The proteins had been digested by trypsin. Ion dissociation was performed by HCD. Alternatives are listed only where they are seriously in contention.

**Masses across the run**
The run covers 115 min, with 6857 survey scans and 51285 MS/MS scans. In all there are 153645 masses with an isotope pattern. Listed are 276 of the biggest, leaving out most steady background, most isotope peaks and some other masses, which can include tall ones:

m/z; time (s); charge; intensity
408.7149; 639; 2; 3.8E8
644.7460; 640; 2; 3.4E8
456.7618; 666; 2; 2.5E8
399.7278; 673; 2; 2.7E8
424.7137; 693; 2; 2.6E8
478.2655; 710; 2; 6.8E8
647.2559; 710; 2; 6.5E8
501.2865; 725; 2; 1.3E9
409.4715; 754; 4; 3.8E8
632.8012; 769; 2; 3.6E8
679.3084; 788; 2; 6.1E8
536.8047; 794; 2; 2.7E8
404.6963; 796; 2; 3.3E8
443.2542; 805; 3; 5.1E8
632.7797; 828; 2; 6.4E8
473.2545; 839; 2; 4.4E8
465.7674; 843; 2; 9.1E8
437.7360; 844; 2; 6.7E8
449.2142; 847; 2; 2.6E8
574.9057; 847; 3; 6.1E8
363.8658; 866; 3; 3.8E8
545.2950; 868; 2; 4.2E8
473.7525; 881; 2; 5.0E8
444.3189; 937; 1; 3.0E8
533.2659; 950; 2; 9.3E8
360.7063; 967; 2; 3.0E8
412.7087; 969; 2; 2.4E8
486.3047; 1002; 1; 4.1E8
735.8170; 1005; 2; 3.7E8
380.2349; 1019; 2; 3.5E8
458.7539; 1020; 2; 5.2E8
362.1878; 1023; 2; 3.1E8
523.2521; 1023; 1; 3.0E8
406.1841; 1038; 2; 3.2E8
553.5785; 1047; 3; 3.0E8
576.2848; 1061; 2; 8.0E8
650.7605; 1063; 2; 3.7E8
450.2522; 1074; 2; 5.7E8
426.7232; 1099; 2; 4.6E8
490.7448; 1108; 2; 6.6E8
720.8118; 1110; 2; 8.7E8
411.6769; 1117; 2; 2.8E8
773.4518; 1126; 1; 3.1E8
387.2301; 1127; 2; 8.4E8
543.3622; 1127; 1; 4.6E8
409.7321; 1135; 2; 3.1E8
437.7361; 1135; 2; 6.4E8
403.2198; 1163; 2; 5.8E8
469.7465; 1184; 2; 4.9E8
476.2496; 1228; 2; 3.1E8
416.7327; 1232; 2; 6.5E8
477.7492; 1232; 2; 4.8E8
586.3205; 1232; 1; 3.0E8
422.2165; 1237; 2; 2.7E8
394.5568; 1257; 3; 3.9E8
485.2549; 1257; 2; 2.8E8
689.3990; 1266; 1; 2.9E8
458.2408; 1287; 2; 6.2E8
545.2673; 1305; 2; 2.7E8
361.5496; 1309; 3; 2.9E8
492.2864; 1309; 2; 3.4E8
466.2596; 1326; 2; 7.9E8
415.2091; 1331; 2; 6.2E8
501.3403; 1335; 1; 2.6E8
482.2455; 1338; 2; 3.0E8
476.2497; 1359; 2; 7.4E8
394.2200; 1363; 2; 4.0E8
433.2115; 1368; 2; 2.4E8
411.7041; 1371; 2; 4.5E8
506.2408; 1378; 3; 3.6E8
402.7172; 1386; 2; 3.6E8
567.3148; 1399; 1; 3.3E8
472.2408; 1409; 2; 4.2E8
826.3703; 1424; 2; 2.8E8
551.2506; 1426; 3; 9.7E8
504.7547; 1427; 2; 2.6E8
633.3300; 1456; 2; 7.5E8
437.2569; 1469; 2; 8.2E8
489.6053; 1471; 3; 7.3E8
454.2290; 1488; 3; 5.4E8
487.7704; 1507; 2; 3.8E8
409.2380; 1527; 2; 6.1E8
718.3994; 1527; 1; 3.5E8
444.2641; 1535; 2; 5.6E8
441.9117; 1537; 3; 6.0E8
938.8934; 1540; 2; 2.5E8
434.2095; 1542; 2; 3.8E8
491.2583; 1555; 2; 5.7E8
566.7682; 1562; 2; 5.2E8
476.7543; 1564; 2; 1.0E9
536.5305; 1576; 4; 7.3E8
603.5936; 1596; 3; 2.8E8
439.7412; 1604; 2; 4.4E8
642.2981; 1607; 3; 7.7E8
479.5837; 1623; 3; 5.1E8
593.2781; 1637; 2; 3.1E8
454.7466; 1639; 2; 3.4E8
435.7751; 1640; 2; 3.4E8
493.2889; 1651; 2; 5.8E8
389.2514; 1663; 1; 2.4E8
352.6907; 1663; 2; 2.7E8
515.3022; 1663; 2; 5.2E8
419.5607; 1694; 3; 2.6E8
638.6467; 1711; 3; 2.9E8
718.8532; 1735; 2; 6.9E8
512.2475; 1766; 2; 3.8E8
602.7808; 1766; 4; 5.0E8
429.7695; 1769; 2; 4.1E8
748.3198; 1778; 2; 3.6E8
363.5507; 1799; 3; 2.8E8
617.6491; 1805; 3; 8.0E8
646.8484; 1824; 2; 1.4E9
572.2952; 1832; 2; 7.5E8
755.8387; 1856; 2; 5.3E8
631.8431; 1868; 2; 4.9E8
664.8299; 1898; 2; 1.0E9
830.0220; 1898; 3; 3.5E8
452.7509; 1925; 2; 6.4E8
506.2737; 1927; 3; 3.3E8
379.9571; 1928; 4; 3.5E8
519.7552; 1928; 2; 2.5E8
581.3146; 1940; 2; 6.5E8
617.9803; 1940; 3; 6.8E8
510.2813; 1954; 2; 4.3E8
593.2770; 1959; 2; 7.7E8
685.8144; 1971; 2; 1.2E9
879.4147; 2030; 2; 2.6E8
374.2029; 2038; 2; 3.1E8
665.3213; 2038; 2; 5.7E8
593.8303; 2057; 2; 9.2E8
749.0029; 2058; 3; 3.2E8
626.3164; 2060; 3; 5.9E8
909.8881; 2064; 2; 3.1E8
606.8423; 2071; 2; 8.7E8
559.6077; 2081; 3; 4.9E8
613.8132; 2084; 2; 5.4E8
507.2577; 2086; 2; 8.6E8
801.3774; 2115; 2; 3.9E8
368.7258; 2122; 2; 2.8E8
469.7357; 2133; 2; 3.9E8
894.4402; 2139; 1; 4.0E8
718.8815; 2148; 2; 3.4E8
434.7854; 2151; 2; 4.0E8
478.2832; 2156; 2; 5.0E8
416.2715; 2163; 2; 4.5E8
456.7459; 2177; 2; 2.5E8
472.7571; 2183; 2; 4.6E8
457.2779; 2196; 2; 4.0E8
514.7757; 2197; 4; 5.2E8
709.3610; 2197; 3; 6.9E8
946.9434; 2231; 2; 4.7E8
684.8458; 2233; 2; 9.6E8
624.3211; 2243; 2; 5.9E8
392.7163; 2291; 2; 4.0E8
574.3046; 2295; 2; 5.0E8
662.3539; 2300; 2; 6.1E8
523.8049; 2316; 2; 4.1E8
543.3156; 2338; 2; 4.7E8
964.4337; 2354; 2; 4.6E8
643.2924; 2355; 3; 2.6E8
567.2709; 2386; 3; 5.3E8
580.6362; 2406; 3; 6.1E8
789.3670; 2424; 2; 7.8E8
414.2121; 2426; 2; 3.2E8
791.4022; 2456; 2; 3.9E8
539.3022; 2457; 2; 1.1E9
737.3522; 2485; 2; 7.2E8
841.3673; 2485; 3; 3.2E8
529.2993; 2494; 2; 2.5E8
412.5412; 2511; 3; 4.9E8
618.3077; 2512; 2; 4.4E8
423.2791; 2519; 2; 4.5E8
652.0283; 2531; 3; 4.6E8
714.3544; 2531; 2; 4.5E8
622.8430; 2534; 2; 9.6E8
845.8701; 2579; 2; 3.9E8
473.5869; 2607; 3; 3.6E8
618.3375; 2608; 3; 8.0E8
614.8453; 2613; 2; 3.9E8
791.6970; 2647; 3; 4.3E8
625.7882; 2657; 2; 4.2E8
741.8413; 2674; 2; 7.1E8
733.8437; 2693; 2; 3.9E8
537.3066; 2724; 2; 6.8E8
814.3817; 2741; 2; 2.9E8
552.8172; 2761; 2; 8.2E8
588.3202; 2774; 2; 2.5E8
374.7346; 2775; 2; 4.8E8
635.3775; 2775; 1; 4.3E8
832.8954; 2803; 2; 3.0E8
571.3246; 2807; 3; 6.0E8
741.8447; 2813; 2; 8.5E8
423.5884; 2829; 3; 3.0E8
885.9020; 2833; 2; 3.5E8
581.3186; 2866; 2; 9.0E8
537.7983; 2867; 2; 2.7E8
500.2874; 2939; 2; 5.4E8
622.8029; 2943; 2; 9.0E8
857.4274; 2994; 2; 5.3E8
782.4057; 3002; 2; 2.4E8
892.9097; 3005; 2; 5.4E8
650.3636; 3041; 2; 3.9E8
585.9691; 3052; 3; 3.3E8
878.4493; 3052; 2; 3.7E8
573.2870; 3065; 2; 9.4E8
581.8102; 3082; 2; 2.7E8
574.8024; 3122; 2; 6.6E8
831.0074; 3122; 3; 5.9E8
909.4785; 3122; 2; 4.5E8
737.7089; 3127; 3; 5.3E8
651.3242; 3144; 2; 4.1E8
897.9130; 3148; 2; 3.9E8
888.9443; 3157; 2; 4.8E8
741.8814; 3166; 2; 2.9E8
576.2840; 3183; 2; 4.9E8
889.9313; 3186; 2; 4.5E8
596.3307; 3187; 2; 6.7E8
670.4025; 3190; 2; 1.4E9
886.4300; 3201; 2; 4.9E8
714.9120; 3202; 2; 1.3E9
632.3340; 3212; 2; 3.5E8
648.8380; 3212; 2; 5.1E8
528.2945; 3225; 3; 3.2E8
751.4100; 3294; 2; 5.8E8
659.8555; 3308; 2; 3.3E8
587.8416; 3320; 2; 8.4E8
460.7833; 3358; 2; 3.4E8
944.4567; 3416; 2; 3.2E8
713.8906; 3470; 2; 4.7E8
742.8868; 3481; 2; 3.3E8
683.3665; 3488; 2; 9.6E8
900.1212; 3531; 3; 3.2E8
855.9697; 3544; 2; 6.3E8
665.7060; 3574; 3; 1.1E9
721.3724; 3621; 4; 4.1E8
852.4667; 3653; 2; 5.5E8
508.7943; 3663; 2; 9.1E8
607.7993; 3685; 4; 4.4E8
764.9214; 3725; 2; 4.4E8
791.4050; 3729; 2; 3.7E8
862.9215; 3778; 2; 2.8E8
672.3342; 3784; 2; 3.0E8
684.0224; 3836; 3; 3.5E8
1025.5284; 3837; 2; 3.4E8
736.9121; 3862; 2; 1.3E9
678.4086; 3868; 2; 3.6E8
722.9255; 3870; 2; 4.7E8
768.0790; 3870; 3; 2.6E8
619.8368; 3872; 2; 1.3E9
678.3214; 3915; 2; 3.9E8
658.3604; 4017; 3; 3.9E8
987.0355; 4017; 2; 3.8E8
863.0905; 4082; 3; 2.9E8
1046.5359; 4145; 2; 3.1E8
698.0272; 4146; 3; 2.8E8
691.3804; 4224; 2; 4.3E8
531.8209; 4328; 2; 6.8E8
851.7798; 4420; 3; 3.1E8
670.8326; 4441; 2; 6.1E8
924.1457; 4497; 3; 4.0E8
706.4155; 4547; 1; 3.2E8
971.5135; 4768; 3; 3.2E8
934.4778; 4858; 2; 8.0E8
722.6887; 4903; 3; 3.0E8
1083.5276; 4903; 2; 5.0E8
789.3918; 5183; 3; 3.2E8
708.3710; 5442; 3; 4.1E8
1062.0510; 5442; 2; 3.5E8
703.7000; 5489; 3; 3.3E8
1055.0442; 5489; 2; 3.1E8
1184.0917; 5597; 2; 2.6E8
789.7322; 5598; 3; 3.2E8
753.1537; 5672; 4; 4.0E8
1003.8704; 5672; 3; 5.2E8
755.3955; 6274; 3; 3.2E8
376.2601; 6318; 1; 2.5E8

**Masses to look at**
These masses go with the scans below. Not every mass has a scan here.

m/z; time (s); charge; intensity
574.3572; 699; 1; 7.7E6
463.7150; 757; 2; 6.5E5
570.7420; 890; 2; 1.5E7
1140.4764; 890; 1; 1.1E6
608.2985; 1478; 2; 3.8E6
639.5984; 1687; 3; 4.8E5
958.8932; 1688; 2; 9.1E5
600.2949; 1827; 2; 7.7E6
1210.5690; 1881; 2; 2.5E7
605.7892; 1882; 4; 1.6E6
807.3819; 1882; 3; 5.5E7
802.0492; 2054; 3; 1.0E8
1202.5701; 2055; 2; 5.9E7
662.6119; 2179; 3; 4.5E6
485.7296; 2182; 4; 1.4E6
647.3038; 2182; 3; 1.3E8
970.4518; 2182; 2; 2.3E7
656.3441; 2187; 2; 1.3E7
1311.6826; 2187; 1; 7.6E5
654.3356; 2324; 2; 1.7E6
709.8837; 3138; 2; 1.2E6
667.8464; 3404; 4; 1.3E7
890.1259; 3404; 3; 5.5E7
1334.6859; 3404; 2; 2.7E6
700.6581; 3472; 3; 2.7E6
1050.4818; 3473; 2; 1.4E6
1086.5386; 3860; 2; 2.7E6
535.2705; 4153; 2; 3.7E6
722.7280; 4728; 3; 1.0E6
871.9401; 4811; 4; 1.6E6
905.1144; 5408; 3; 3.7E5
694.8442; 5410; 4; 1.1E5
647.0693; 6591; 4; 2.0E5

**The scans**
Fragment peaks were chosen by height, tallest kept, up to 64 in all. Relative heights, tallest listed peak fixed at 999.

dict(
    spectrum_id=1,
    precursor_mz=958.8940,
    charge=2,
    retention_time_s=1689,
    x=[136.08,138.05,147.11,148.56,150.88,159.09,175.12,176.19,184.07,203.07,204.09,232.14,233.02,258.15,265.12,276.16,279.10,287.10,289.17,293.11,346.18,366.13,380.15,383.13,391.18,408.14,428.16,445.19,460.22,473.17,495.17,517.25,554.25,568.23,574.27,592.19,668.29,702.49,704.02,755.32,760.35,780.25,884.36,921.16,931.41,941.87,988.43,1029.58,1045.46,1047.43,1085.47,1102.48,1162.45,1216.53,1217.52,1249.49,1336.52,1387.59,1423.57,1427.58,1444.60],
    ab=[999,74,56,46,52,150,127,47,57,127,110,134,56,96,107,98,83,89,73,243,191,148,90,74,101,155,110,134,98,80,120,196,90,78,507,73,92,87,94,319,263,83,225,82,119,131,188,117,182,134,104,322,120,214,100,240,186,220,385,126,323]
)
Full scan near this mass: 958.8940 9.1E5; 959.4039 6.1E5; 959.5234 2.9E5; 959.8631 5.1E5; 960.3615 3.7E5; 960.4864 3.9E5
Best candidate: GGGDWGGNNGGGGNWGGNGGGR (0.99)
What each peak is: 159.09 = imm. W | 175.12 = y1 | 232.14 = y2 | 287.10 = b4 | 289.17 = y3 | 346.18 = y4 | 460.22 = y5 | 473.17 = b5 | 517.25 = y6 | 574.27 = y7 | 760.35 = y8 | 931.41 = y10 | 988.43 = y11 | 1045.46 = y12 | 1102.48 = y13 | 1216.53 = y14 | 1387.59 = y16 | 1427.58 = y17-NH3 | 1444.60 = y17

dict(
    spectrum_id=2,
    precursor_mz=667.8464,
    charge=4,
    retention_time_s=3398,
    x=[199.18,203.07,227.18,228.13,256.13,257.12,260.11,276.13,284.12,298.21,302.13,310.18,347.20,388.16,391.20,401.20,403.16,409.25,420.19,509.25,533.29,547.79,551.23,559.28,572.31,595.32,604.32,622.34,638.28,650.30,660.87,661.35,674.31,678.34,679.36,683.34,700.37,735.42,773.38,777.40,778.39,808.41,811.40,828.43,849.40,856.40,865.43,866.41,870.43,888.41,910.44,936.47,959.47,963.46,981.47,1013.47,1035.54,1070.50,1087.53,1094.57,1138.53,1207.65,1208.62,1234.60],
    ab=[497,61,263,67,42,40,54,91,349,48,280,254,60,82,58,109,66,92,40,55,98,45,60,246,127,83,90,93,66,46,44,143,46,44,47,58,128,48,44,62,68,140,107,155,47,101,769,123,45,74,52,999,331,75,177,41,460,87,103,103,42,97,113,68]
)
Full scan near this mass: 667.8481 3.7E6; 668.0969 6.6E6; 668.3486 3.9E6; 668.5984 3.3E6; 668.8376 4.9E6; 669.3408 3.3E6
Best candidate: LLATQAHLGSTNLNFQMQQYVYK (0.99)
What each peak is: 199.18 = a2 | 227.18 = b2 | 298.21 = b3 | 310.18 = y2 | 388.16 = internal QMQ | 391.20 = internal QYV | 409.25 = y3 | 420.19 = internal QQY | 551.23 = internal MQQY | 572.31 = y4 | 595.32 = b12-H2O 2+ | 604.32 = b12 2+ | 660.87 = b13 2+ | 683.34 = y5-NH3 | 700.37 = y5 | 735.42 = b7 | 811.40 = y6-NH3 | 828.43 = y6 | 959.47 = y7 | 1070.50 = y8-NH3 | 1087.53 = y8 | 1207.65 = b12 | 1234.60 = y9
Another precursor seems to contribute: DSVVAGFQWATR/2 at m/z 668.84, with 203.07 = b2 | 302.13 = b3 | 347.20 = y3 | 401.20 = b4 | 533.29 = y4 | 661.35 = y5 | 808.41 = y6 | 865.43 = y7 | 936.47 = y8 | 1035.54 = y9

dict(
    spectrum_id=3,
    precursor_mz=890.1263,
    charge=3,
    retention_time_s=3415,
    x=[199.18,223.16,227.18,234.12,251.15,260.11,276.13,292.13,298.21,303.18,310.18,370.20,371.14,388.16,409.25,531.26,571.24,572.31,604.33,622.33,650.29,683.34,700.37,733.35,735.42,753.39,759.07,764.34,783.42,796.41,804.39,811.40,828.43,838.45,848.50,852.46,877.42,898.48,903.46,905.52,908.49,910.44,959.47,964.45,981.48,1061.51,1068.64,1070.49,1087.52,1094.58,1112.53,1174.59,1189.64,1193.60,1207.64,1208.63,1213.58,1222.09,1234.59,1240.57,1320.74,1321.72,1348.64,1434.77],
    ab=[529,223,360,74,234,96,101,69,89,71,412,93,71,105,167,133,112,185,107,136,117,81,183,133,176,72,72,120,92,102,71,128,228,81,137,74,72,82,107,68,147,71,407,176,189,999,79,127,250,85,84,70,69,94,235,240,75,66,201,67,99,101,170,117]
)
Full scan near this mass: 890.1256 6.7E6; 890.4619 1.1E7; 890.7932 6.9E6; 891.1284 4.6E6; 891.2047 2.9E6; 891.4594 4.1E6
The same neutral mass as scan 2, at another charge and at about the same time. Recurring here: scan 2's y2, y3, y4, y5, y6, y7, y8 and y9.
Best candidate: LLATQAHLGSTNLNFQMQQYVYK (0.99)
What each peak is: 199.18 = a2 | 227.18 = b2 | 260.11 = internal QM | 276.13 = internal FQ | 292.13 = internal QY | 298.21 = b3 | 310.18 = y2 | 388.16 = internal QMQ | 409.25 = y3 | 572.31 = y4 | 604.33 = b12 2+ | 683.34 = y5-NH3 | 700.37 = y5 | 735.42 = b7 | 811.40 = y6-NH3 | 828.43 = y6 | 848.50 = b8 | 905.52 = b9 | 959.47 = y7 | 1070.49 = y8-NH3 | 1087.52 = y8 | 1189.64 = b12-H2O | 1207.64 = b12 | 1234.59 = y9 | 1320.74 = b13 | 1348.64 = y10 | 1434.77 = b14
Another precursor seems to contribute: HIHLQLVNIHMAASHLPESEQIPSLNSMEQR/4 at m/z 890.71, with 251.15 = b2 | 303.18 = y2 | 650.29 = y5 | 764.34 = y6 | 877.42 = y7 | 964.45 = y8 | 1061.51 = y9 | 1068.64 = b9 | 1174.59 = y10

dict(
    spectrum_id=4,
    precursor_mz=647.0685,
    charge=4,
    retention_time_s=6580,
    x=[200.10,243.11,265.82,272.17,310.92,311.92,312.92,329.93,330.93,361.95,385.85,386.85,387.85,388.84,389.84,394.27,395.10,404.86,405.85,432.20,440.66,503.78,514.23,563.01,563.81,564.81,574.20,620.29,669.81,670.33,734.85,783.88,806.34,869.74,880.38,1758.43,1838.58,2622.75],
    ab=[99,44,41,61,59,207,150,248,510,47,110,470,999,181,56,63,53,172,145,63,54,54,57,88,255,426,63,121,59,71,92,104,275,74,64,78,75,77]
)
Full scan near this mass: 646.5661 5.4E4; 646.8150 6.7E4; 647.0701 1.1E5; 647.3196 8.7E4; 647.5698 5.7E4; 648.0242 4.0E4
Best candidate: no confident match

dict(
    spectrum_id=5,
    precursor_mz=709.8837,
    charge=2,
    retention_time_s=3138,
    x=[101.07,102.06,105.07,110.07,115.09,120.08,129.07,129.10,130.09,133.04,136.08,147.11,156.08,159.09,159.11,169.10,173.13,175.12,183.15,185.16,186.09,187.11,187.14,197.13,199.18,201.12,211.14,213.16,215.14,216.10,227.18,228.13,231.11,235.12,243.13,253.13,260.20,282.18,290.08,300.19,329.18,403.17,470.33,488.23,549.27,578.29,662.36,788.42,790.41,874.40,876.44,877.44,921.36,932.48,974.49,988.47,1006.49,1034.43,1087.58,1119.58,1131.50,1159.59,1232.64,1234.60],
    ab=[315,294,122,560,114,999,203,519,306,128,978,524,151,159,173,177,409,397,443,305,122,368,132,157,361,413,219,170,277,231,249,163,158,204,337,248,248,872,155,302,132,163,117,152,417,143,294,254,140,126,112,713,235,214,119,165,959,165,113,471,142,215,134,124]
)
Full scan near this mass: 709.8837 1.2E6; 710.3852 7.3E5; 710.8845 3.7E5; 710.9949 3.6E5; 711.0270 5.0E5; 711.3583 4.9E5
Best candidate: VSLLESQIC(cam)ELK (0.99)
What each peak is: 101.07 = imm. Q | 102.06 = imm. E | 129.10 = y1-H2O | 130.09 = y1-NH3 | 133.04 = imm. C(cam) | 147.11 = y1 | 159.11 = a2 | 169.10 = b2-H2O | 187.11 = b2 | 260.20 = y2 | 282.18 = b3-H2O | 300.19 = b3 | 329.18 = internal SQI | 403.17 = internal IC(cam)E | 549.27 = y4 | 662.36 = y5 | 790.41 = y6 | 877.44 = y7 | 988.47 = y8-H2O | 1006.49 = y8 | 1119.58 = y9 | 1232.64 = y10

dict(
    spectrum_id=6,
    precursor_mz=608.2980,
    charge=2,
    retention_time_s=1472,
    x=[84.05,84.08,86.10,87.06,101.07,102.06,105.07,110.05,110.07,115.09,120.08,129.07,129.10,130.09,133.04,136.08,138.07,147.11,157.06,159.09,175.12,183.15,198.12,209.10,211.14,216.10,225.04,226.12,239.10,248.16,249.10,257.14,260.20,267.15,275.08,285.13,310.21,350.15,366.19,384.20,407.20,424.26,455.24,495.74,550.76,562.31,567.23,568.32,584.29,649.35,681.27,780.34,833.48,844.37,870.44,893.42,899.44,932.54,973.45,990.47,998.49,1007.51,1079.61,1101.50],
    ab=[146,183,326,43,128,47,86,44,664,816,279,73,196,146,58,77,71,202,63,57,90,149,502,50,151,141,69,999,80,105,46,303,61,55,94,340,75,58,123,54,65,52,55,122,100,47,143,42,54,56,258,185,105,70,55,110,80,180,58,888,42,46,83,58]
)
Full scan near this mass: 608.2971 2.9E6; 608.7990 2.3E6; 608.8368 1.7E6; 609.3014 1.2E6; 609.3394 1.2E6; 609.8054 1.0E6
Best candidate: PQPLVNC(cam)MEK (0.99)
What each peak is: 84.05 = imm. E-H2O | 84.08 = imm. K-NH3 | 86.10 = imm. L/I | 87.06 = imm. N | 101.07 = imm. Q | 102.06 = imm. E | 129.10 = y1-H2O | 130.09 = y1-NH3 | 133.04 = imm. C(cam) | 147.11 = y1 | 183.15 = internal PL-CO | 198.12 = a2 | 211.14 = internal PL | 226.12 = b2 | 275.08 = internal NC(cam) | 310.21 = internal PLV | 407.20 = y3 | 424.26 = internal PLVN | 495.74 = y8 2+ | 550.76 = y9-H2O 2+ | 567.23 = y4 | 584.29 = internal PLVNC(cam) | 681.27 = y5 | 780.34 = y6 | 893.42 = y7 | 973.45 = y8-NH3 | 990.47 = y8 | 1101.50 = y9-NH3

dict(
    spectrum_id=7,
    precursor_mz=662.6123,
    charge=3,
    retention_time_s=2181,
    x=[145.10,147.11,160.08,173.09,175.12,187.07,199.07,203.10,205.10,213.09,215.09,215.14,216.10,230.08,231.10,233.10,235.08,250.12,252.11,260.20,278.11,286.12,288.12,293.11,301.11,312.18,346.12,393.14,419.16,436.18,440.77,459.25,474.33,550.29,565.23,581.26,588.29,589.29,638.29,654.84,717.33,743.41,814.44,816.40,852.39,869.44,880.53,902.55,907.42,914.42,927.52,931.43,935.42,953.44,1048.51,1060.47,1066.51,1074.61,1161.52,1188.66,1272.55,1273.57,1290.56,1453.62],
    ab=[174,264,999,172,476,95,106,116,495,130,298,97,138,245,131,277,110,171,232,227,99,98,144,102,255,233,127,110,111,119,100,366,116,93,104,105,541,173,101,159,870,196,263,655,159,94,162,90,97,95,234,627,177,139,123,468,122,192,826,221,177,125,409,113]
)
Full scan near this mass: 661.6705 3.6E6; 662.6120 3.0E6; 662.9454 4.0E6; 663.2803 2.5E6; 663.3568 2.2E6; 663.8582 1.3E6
Best candidate: MTADNYETEDVEEFHR (0.99)
What each peak is: 145.10 = internal TA-CO | 173.09 = internal TA | 175.12 = y1 | 187.07 = internal AD | 203.10 = internal ET-CO | 205.10 = a2 | 213.09 = internal ET-H2O | 215.09 = b2-H2O | 230.08 = internal DN | 231.10 = internal ET | 233.10 = b2 | 250.12 = internal NY-CO | 278.11 = internal NY | 286.12 = b3-H2O | 288.12 = internal TAD | 293.11 = internal YE | 301.11 = internal ADN | 312.18 = y2 | 346.12 = internal TED | 393.14 = internal DNY | 419.16 = b4 | 459.25 = y3 | 581.26 = y9 2+ | 588.29 = y4 | 717.33 = y5 | 816.40 = y6 | 931.43 = y7 | 1060.47 = y8 | 1161.52 = y9 | 1272.55 = y10-H2O | 1290.56 = y10 | 1453.62 = y11

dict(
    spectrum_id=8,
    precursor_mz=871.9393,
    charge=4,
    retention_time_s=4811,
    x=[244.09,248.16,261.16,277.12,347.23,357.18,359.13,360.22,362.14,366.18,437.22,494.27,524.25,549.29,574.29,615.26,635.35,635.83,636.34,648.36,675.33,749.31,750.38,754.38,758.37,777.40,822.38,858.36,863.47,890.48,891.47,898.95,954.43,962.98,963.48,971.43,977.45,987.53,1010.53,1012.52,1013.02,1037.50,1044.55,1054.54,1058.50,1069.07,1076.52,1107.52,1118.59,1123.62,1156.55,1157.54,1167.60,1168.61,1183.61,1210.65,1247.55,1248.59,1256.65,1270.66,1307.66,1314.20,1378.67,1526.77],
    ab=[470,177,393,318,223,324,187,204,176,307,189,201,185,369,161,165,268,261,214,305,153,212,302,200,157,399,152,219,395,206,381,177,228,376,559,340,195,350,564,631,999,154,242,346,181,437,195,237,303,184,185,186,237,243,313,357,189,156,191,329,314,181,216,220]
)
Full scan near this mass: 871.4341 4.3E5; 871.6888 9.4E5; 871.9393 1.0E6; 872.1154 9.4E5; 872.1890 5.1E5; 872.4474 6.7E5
Best candidate: NELGEDEAIFEVIVQDRPSAPEGPLEVSDVTK with an M+2 precursor (0.99)
What each peak is: 244.09 = b2 | 248.16 = y2 | 277.12 = internal FE | 347.23 = y3 | 357.18 = b3 | 494.27 = y9 2+ | 549.29 = y5 | 635.83 = y12 2+ | 648.36 = y6 | 754.38 = y15-H2O 2+ | 777.40 = y7 | 858.36 = b8 | 890.48 = y8 | 898.95 = y17 2+ | 962.98 = y18 2+ | 963.48 = y18 2+ 13C | 971.43 = b9 | 987.53 = y9 | 1012.52 = y19 2+ | 1013.02 = y19 2+ 13C | 1044.55 = y10 | 1069.07 = y20 2+ | 1118.59 = y21 2+ | 1247.55 = b11 | 1248.59 = b23 2+ | 1256.65 = y23 2+ | 1270.66 = y12 | 1526.77 = y28-NH3 2+

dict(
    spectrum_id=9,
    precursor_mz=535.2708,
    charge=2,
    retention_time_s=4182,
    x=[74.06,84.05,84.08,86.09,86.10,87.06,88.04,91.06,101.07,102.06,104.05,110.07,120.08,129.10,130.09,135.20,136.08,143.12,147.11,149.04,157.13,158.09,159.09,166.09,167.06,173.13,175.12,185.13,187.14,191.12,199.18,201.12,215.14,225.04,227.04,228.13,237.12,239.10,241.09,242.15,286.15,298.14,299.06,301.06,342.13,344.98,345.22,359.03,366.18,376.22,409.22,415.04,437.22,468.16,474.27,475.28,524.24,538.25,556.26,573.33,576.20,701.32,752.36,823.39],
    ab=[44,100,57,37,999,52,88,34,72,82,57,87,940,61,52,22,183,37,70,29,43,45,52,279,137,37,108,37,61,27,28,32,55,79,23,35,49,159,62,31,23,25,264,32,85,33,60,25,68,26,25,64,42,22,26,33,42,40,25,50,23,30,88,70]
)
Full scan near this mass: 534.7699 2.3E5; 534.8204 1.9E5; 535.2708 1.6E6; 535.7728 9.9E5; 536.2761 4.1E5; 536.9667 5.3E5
Best candidate: unidentified

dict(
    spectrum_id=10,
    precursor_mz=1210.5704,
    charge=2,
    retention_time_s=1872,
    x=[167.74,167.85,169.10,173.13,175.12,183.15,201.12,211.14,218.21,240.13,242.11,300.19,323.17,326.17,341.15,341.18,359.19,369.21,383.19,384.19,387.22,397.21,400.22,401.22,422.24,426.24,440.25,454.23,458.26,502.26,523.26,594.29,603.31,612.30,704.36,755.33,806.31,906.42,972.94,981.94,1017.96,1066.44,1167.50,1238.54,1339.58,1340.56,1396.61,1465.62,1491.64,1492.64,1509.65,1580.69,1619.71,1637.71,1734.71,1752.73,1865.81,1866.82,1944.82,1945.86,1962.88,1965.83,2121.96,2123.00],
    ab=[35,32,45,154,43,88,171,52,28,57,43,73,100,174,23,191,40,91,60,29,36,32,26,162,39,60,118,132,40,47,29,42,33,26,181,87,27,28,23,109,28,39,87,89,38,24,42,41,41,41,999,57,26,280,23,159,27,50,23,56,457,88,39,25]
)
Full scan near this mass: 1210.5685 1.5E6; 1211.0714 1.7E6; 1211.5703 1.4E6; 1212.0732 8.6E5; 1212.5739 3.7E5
Best candidate: TVVSAPIDGAP(ox)GTATC(cam)SDTTTPER (0.90)
What each peak is: 169.10 = internal AP | 173.13 = a2 | 175.12 = y1 | 183.15 = internal PI-CO | 201.12 = b2 | 211.14 = internal PI | 242.11 = internal GAP(ox) | 300.19 = b3 | 326.17 = internal PID | 369.21 = b4-H2O | 383.19 = internal PIDG | 384.19 = y3-NH3 | 387.22 = b4 | 397.21 = internal APID | 401.22 = y3 | 440.25 = b5-H2O | 454.23 = internal PIDGA | 458.26 = b5 | 502.26 = y4 | 603.31 = y5 | 704.36 = y6 | 755.33 = y14 2+ | 906.42 = y8 | 972.94 = y19-H2O 2+ | 981.94 = y19 2+ | 1066.44 = y9 | 1167.50 = y10 | 1238.54 = y11 | 1339.58 = y12 | 1396.61 = y13 | 1491.64 = y14-H2O | 1492.64 = y14-NH3 | 1509.65 = y14 | 1580.69 = y15 | 1619.71 = y16-H2O | 1637.71 = y16 | 1734.71 = y17-H2O | 1752.73 = y17 | 1865.81 = y18 | 1866.82 = y18 13C | 1945.86 = y19-NH3 | 1962.88 = y19

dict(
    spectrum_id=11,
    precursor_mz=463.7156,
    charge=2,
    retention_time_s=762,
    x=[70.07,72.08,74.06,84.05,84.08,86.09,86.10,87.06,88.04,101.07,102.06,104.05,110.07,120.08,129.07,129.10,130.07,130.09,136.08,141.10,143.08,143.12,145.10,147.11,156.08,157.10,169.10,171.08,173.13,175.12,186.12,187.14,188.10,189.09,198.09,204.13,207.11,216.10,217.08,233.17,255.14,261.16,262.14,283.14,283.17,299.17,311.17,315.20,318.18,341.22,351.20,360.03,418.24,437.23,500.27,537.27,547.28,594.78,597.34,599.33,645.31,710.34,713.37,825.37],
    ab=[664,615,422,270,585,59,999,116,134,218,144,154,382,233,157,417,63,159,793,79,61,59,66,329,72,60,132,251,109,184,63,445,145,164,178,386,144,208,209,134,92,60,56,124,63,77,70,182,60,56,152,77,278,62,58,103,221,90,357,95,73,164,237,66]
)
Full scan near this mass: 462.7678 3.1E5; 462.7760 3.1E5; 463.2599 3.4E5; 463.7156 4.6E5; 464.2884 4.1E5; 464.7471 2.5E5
Best candidate: TDYEGSVR (0.98)
What each peak is: 72.08 = imm. V | 74.06 = a1 | 84.05 = imm. E-H2O | 88.04 = imm. D | 102.06 = imm. E | 136.08 = imm. Y | 175.12 = y1 | 189.09 = a2 | 217.08 = b2 | 418.24 = y4 | 547.28 = y5 | 710.34 = y6 | 825.37 = y7

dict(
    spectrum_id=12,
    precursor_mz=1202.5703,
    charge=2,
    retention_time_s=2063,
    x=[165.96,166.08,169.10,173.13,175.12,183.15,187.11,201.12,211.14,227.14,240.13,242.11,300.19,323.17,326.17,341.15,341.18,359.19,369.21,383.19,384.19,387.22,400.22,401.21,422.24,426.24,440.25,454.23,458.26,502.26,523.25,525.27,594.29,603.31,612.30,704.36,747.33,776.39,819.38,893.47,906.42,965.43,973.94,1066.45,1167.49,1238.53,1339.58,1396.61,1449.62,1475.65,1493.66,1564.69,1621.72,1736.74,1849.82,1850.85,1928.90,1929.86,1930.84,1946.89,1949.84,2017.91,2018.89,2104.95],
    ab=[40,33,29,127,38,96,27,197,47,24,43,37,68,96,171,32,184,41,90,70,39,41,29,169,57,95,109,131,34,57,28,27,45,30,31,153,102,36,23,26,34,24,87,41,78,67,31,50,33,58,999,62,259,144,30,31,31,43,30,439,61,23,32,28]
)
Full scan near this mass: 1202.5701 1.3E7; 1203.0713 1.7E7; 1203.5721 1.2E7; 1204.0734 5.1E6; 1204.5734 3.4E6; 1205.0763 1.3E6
Compared with scan 10, this peptide measures about 16.00 Da lighter. Recurring here: scan 10's y5, y6, y8, y9, y10, y11, y12 and y13. Moved by the same mass, divided by the ion's charge: scan 10's y14 to 1493.66, y14 2+ to 747.33, y15 to 1564.69, y16 to 1621.72, y17 to 1736.74.
Best candidate: TVVSAPIDGAPGTATC(cam)SDTTTPER (0.99)
What each peak is: 169.10 = internal AP | 173.13 = a2 | 175.12 = y1 | 183.15 = internal PI-CO | 187.11 = internal VS | 201.12 = b2 | 211.14 = internal PI | 300.19 = b3 | 326.17 = internal PID | 341.15 = internal DGAP | 369.21 = b4-H2O | 383.19 = internal PIDG | 384.19 = y3-NH3 | 387.22 = b4 | 401.21 = y3 | 440.25 = b5-H2O | 454.23 = internal PIDGA | 458.26 = b5 | 502.26 = y4 | 603.31 = y5 | 704.36 = y6 | 747.33 = y14 2+ | 819.38 = y7 | 893.47 = b10-H2O | 906.42 = y8 | 965.43 = y19-NH3 2+ | 973.94 = y19 2+ | 1066.45 = y9 | 1167.49 = y10 | 1238.53 = y11 | 1339.58 = y12 | 1396.61 = y13 | 1475.65 = y14-H2O | 1493.66 = y14 | 1564.69 = y15 | 1621.72 = y16 | 1736.74 = y17 | 1849.82 = y18 | 1929.86 = y19-NH3 | 1946.89 = y19 | 2017.91 = y20 | 2104.95 = y21

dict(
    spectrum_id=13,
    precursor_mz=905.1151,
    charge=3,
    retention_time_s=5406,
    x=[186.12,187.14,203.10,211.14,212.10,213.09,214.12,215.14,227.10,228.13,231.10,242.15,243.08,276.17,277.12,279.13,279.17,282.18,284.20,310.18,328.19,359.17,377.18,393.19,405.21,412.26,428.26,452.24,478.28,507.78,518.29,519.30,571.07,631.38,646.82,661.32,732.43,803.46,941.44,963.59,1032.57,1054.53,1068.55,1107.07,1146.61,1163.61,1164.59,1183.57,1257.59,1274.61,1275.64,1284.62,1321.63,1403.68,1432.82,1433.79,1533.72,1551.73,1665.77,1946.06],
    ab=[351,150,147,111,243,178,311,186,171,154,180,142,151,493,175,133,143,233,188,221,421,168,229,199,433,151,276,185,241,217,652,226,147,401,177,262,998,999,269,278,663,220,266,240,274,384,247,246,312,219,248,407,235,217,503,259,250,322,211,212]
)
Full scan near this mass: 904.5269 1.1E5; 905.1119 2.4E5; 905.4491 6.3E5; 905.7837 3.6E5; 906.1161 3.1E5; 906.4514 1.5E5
Best candidate: ETPLAFHYLDSFEMQTATLLETR (0.99)
What each peak is: 187.14 = internal TL-CO | 203.10 = a2 | 211.14 = internal PL | 213.09 = b2-H2O | 215.14 = internal TL | 231.10 = b2 | 276.17 = y2 | 277.12 = internal FE | 282.18 = internal PLA | 405.21 = y3 | 507.78 = y9-H2O 2+ | 518.29 = y4 | 631.38 = y5 | 646.82 = y11 2+ | 732.43 = y6 | 803.46 = y7 | 941.44 = b8-H2O | 1032.57 = y9 | 1054.53 = b9-H2O | 1163.61 = y10 | 1274.61 = b11 | 1275.64 = y11-NH3 | 1403.68 = b12-H2O

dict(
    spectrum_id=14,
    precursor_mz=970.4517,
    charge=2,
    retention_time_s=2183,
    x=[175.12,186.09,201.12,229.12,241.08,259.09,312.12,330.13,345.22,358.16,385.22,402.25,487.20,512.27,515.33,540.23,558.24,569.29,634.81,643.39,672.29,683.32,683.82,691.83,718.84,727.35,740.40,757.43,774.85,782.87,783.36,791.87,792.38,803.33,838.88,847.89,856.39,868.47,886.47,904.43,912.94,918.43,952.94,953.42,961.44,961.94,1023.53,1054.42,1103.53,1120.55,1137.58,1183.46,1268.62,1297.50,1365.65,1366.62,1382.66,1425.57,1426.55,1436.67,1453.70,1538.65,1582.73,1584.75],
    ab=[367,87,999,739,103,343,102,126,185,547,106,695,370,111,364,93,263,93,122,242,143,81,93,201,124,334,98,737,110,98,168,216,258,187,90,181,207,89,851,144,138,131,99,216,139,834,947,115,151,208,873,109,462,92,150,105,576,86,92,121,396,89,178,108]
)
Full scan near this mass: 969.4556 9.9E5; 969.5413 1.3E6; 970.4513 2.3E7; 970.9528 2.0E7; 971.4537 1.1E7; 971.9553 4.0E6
Best candidate: DLEEANMNHENQLGGLR (0.99)
What each peak is: 175.12 = y1 | 186.09 = internal AN | 201.12 = a2 | 229.12 = b2 | 241.08 = internal EE-H2O | 259.09 = internal EE | 312.12 = internal EEA-H2O | 330.13 = internal EEA | 345.22 = y3 | 358.16 = b3 | 385.22 = y4-NH3 | 402.25 = y4 | 487.20 = b4 | 512.27 = y9 2+ | 515.33 = y5 | 540.23 = b5-H2O | 558.24 = b5 | 569.29 = y10 2+ | 634.81 = y11 2+ | 643.39 = y6 | 672.29 = b6 | 683.32 = y12-NH3 2+ | 683.82 = y12-NH3 2+ 13C | 691.83 = y12 2+ | 718.84 = y13-NH3 2+ | 727.35 = y13 2+ | 757.43 = y7 | 782.87 = y14-H2O 2+ | 783.36 = y14-NH3 2+ | 791.87 = y14 2+ | 792.38 = y14 2+ 13C | 803.33 = b7 | 847.89 = y15-NH3 2+ | 856.39 = y15 2+ | 886.47 = y8 | 904.43 = y16-NH3 2+ | 912.94 = y16 2+ | 961.44 = precursor-H2O 2+ | 961.94 = precursor-NH3 2+ | 1023.53 = y9 | 1054.42 = b9 | 1120.55 = y10-NH3 | 1137.58 = y10 | 1183.46 = b10 | 1268.62 = y11 | 1382.66 = y12 | 1425.57 = b12 | 1436.67 = y13-NH3 | 1453.70 = y13 | 1538.65 = b13 | 1582.73 = y14

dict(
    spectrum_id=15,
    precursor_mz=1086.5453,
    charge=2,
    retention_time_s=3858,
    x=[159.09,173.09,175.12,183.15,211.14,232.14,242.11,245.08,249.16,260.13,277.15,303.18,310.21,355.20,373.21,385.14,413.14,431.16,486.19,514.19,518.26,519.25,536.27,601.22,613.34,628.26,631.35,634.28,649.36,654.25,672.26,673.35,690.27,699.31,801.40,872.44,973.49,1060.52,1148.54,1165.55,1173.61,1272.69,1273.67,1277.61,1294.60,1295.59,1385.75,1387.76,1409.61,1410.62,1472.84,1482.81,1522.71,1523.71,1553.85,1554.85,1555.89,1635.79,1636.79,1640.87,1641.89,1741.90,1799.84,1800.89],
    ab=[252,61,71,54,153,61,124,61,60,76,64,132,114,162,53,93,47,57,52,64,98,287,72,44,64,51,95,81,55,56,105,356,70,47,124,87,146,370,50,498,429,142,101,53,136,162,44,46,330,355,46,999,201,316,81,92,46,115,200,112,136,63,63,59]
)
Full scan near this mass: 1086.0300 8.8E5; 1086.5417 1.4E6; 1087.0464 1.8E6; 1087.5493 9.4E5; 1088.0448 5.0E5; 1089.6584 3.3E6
Best candidate: EDWTSAPLVLSTAQPC(cam)LAGR (0.99)
What each peak is: 159.09 = imm. W | 173.09 = internal TA | 175.12 = y1 | 183.15 = internal PL-CO | 211.14 = internal PL | 232.14 = y2 | 242.11 = internal TSA-H2O | 245.08 = b2 | 260.13 = internal TSA | 303.18 = y3 | 310.21 = internal PLV | 373.21 = internal LSTA | 413.14 = b3-H2O | 431.16 = b3 | 514.19 = b4-H2O | 601.22 = b5-H2O | 672.26 = b6-H2O | 673.35 = y6 | 690.27 = b6 | 801.40 = y7 | 872.44 = y8 | 973.49 = y9 | 1060.52 = y10 | 1173.61 = y11 | 1272.69 = y12 | 1385.75 = y13 | 1482.81 = y14 | 1553.85 = y15 | 1554.85 = y15 13C | 1640.87 = y16

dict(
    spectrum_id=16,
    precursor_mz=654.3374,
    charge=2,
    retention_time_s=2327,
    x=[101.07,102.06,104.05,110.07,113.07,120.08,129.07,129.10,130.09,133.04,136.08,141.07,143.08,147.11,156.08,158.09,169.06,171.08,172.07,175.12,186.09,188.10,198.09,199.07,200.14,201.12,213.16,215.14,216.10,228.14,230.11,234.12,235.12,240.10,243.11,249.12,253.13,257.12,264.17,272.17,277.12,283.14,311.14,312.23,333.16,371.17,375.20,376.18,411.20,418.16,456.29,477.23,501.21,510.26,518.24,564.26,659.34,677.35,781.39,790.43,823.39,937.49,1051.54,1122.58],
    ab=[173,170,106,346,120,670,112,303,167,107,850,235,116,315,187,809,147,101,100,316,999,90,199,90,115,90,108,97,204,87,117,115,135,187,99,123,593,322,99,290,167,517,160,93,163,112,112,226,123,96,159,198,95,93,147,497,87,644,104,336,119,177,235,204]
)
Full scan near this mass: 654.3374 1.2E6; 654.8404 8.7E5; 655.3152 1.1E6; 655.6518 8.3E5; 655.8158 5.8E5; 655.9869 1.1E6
Best candidate: NAANFILSTNDK (0.99)
What each peak is: 120.08 = imm. F | 129.10 = y1-H2O | 130.09 = y1-NH3 | 143.08 = internal AA | 147.11 = y1 | 158.09 = a2 | 169.06 = b2-NH3 | 186.09 = b2 | 188.10 = internal TN-CO | 198.09 = internal TN-H2O | 201.12 = internal LS | 216.10 = internal TN | 240.10 = b3-NH3 | 257.12 = b3 | 333.16 = internal ANF | 371.17 = b4 | 375.20 = internal NFI | 376.18 = y3 | 418.16 = internal STND | 477.23 = y4 | 501.21 = b5-NH3 | 518.24 = b5 | 564.26 = y5 | 659.34 = y6-H2O | 677.35 = y6 | 790.43 = y7 | 1051.54 = y9 | 1122.58 = y10

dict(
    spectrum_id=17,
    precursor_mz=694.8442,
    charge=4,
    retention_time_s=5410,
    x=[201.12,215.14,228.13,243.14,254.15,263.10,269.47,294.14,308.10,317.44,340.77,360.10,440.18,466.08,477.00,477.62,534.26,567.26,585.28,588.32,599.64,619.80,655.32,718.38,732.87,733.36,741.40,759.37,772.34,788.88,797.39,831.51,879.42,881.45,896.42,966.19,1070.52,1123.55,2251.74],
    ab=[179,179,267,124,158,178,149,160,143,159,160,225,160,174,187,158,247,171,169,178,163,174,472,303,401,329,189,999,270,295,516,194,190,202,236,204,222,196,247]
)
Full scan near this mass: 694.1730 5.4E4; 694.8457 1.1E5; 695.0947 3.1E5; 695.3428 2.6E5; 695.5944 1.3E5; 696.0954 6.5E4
Best candidate: DAIDEDLLNAIEGVANNIHPQNGSEK (0.90)
What each peak is: 228.13 = internal GVA | 360.10 = internal DED | 534.26 = y5 | 732.87 = y14 2+ | 759.37 = y7 | 772.34 = b7 | 788.88 = y15-NH3 2+ | 797.39 = y15 2+ | 896.42 = y8 | 1123.55 = y10

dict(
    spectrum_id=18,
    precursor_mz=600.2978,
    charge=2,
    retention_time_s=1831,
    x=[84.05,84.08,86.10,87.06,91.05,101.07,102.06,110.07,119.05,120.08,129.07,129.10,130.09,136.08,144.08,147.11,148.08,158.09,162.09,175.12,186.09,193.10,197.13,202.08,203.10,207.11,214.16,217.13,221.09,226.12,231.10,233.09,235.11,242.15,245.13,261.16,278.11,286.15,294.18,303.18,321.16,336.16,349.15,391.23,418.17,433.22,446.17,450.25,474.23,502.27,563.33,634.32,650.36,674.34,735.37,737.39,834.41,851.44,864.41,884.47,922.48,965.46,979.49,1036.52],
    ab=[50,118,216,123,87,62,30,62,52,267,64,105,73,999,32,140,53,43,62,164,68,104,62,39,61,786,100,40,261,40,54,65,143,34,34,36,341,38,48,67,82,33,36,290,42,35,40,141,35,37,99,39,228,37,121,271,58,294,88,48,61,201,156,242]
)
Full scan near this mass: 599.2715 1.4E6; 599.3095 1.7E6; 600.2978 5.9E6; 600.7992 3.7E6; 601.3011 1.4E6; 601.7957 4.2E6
Best candidate: YGGANSSLFQR (0.99)
What each peak is: 84.05 = imm. Q-NH3 | 86.10 = imm. L/I | 87.06 = imm. N | 101.07 = imm. Q | 120.08 = imm. F | 129.07 = internal GA | 136.08 = imm. Y | 158.09 = y1-NH3 | 175.12 = y1 | 186.09 = internal AN | 193.10 = a2 | 202.08 = internal NS | 221.09 = b2 | 278.11 = b3 | 286.15 = y2-NH3 | 303.18 = y2 | 321.16 = a4 | 349.15 = b4 | 433.22 = y3-NH3 | 446.17 = b5-NH3 | 450.25 = y3 | 563.33 = y4 | 650.36 = y5 | 737.39 = y6 | 834.41 = y7-NH3 | 851.44 = y7 | 922.48 = y8 | 979.49 = y9 | 1036.52 = y10
Another precursor seems to contribute: SFTETNEPFK/2 at m/z 600.28, with 147.11 = y1 | 235.11 = b2 | 294.18 = y2 | 336.16 = b3 | 391.23 = y3 | 634.32 = y5 | 735.37 = y6 | 864.41 = y7 | 965.46 = y8

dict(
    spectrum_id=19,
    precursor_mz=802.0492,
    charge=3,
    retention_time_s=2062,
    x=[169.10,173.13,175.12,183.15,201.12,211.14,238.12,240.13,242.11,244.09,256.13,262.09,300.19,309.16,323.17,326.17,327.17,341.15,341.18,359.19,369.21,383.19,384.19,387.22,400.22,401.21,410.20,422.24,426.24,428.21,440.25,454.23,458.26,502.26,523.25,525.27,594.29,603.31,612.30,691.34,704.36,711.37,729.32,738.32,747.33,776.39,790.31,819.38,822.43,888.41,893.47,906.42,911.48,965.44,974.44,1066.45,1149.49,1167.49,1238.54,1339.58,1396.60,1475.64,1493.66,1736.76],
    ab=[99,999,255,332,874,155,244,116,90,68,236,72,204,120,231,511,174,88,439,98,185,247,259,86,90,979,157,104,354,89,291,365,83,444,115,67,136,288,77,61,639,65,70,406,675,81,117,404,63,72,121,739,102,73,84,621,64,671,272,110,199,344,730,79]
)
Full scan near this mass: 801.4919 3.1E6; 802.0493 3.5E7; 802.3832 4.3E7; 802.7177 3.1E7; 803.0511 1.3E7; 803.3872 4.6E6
Same neutral mass as scan 12, at another charge and at about the same time. The peaks in common include scan 12's y8, y9, y10, y11, y12, y13, y14 and y14 2+.
Best candidate: TVVSAPIDGAPGTATC(cam)SDTTTPER (0.99)
What each peak is: 169.10 = internal AP | 173.13 = a2 | 175.12 = y1 | 183.15 = internal PI-CO | 201.12 = b2 | 211.14 = internal PI | 238.12 = internal SAP-H2O | 244.09 = internal DGA | 256.13 = internal SAP | 262.09 = internal TC(cam) | 300.19 = b3 | 326.17 = internal PID | 327.17 = internal APGT | 341.15 = internal DGAP | 369.21 = b4-H2O | 383.19 = internal PIDG | 384.19 = y3-NH3 | 387.22 = b4 | 401.21 = y3 | 428.21 = internal PGTAT | 440.25 = b5-H2O | 454.23 = internal PIDGA | 458.26 = b5 | 502.26 = y4 | 603.31 = y5 | 704.36 = y6 | 738.32 = y14-H2O 2+ | 747.33 = y14 2+ | 819.38 = y7 | 822.43 = b9-H2O | 888.41 = y8-H2O | 893.47 = b10-H2O | 906.42 = y8 | 911.48 = b10 | 1066.45 = y9 | 1149.49 = y10-H2O | 1167.49 = y10 | 1238.54 = y11 | 1339.58 = y12 | 1396.60 = y13 | 1475.64 = y14-H2O | 1493.66 = y14

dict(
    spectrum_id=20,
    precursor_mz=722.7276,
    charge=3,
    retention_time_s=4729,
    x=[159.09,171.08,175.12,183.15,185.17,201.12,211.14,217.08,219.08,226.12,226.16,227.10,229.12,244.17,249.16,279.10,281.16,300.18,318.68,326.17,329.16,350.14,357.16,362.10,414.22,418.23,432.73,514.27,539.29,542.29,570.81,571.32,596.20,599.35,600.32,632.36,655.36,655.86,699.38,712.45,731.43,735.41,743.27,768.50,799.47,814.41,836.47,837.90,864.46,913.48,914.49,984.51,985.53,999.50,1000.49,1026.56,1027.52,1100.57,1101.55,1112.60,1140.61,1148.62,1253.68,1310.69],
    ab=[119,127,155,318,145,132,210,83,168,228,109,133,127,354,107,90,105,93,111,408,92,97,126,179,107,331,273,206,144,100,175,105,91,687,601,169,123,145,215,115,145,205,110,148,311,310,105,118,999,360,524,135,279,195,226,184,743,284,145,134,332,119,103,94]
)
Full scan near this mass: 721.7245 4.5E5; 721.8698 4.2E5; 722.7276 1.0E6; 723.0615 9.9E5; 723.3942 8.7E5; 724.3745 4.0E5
Best candidate: N(deam)GRPLPVEYLLVDVPAGMPK (0.90)
What each peak is: 226.12 = internal PAG | 226.16 = y2-H2O | 244.17 = y2 | 318.68 = b6 2+ | 326.17 = internal PVE | 329.16 = b3 | 357.16 = internal PAGM | 414.22 = y4-H2O | 432.73 = b8 2+ | 514.27 = b9 2+ | 539.29 = b5 | 570.81 = b10 2+ | 600.32 = y6 | 699.38 = y7 | 735.41 = b7 | 814.41 = y8 | 836.47 = a8 | 864.46 = b8 | 913.48 = y9 | 1026.56 = y10 | 1027.52 = b9 | 1140.61 = b10 | 1253.68 = b11

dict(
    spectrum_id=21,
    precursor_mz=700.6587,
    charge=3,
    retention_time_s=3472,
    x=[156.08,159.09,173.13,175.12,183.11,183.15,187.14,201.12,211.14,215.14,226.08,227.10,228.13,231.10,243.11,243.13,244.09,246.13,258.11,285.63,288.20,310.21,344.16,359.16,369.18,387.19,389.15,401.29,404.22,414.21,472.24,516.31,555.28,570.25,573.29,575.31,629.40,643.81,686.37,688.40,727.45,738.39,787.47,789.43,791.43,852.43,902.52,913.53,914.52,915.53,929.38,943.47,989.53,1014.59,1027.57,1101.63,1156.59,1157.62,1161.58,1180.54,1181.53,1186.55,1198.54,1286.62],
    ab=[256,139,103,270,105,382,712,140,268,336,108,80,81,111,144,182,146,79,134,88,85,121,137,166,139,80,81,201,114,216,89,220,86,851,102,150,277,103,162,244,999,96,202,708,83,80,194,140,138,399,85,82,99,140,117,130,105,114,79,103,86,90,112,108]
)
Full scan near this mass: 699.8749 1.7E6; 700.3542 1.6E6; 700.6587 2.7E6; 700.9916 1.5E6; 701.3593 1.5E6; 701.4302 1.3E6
Best candidate: TITEQIQEVENNMPETSH (0.99)
What each peak is: 156.08 = y1 | 187.14 = a2 | 215.14 = b2 | 243.11 = y2 | 285.63 = y5 2+ | 344.16 = y3 | 359.16 = internal TEQ | 472.24 = internal ITEQ | 555.28 = b5-H2O | 570.25 = y5 | 573.29 = b5 | 686.37 = b6 | 929.38 = y8 | 943.47 = b8

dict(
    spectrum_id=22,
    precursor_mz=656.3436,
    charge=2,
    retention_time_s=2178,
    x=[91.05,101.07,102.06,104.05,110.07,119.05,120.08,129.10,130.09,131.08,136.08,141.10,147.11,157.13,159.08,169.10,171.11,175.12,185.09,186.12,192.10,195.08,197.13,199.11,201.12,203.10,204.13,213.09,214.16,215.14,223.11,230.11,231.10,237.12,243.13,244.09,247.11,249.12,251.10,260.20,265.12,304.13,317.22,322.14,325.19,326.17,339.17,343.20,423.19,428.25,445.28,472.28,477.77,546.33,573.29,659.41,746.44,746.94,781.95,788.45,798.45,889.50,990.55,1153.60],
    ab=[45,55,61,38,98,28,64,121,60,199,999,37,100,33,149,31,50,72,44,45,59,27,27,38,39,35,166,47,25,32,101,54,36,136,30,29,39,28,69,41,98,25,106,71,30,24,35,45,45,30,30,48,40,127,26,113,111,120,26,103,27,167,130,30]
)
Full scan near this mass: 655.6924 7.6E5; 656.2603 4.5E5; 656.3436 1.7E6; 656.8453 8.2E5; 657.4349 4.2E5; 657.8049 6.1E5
Best candidate: SAYTTEITQIGK (0.99)
What each peak is: 101.07 = imm. Q | 102.06 = imm. E | 129.10 = y1-H2O | 130.09 = y1-NH3 | 131.08 = a2 | 136.08 = imm. Y | 147.11 = y1 | 159.08 = b2 | 171.11 = internal IG | 185.09 = internal TT-H2O | 186.12 = y2-H2O | 197.13 = internal IT-H2O | 203.10 = internal TT | 204.13 = y2 | 213.09 = internal TE-H2O | 215.14 = internal IT | 230.11 = internal TQ | 231.10 = internal TE | 237.12 = internal YT-CO | 243.13 = internal EI | 247.11 = internal YT-H2O | 265.12 = internal YT | 304.13 = b3-H2O | 317.22 = y3 | 322.14 = b3 | 325.19 = internal ITQ-H2O | 343.20 = internal ITQ | 423.19 = b4 | 428.25 = y4-NH3 | 445.28 = y4 | 546.33 = y5 | 659.41 = y6 | 788.45 = y7 | 889.50 = y8 | 990.55 = y9 | 1153.60 = y10

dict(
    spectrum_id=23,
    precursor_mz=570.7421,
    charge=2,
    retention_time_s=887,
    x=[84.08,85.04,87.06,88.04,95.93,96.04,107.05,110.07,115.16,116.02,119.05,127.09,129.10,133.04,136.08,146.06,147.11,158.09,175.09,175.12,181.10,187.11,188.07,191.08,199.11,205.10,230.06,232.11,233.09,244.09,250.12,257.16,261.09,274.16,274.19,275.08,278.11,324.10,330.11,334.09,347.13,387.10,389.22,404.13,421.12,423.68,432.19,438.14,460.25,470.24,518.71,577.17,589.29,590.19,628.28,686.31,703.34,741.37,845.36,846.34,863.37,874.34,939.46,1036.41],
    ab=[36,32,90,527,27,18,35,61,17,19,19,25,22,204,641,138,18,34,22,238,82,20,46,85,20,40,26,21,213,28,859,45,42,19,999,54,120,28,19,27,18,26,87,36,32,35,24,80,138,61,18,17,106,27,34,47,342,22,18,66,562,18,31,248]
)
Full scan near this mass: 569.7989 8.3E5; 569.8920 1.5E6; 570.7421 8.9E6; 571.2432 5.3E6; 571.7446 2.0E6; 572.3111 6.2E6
Best candidate: NYC(cam)NEADVR (0.99)
What each peak is: 87.06 = a1 | 88.04 = imm. D | 133.04 = imm. C(cam) | 136.08 = imm. Y | 158.09 = y1-NH3 | 175.12 = y1 | 244.09 = internal NE | 250.12 = a2 | 257.16 = y2-NH3 | 261.09 = b2-NH3 | 274.19 = y2 | 275.08 = internal C(cam)N | 278.11 = b2 | 324.10 = internal YC(cam) | 389.22 = y3 | 421.12 = b3-NH3 | 423.68 = y7-NH3 2+ | 432.19 = y7 2+ | 438.14 = b3 | 460.25 = y4 | 589.29 = y5 | 686.31 = y6-NH3 | 703.34 = y6 | 845.36 = y7-H2O | 846.34 = y7-NH3 | 863.37 = y7

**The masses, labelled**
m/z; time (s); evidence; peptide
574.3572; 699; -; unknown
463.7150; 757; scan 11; TDYEGSVR
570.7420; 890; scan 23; NYC(cam)NEADVR
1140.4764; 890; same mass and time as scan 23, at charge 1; NYC(cam)NEADVR
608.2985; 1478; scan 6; PQPLVNC(cam)MEK
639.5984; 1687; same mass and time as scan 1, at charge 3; GGGDWGGNNGGGGNWGGNGGGR
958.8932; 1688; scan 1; GGGDWGGNNGGGGNWGGNGGGR
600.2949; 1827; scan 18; YGGANSSLFQR
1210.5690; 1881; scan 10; TVVSAPIDGAP(ox)GTATC(cam)SDTTTPER
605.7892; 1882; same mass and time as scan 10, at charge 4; TVVSAPIDGAP(ox)GTATC(cam)SDTTTPER
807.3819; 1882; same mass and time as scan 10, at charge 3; TVVSAPIDGAP(ox)GTATC(cam)SDTTTPER
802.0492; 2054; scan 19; TVVSAPIDGAPGTATC(cam)SDTTTPER
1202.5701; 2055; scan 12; TVVSAPIDGAPGTATC(cam)SDTTTPER
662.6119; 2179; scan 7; MTADNYETEDVEEFHR
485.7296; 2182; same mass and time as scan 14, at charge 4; DLEEANMNHENQLGGLR
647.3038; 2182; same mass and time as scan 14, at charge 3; DLEEANMNHENQLGGLR
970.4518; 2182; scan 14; DLEEANMNHENQLGGLR
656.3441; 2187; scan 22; SAYTTEITQIGK
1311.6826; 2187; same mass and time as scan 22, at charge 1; SAYTTEITQIGK
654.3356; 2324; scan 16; NAANFILSTNDK
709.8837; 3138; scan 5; VSLLESQIC(cam)ELK
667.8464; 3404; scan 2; LLATQAHLGSTNLNFQMQQYVYK
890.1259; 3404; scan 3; LLATQAHLGSTNLNFQMQQYVYK
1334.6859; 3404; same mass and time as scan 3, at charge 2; LLATQAHLGSTNLNFQMQQYVYK
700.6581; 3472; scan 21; TITEQIQEVENNMPETSH
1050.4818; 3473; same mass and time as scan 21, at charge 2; TITEQIQEVENNMPETSH
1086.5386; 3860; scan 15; EDWTSAPLVLSTAQPC(cam)LAGR
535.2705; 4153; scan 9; unknown
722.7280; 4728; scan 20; N(deam)GRPLPVEYLLVDVPAGMPK
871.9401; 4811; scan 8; NELGEDEAIFEVIVQDRPSAPEGPLEVSDVTK with an M+2 precursor
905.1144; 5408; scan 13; ETPLAFHYLDSFEMQTATLLETR
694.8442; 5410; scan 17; DAIDEDLLNAIEGVANNIHPQNGSEK
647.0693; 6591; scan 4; unknown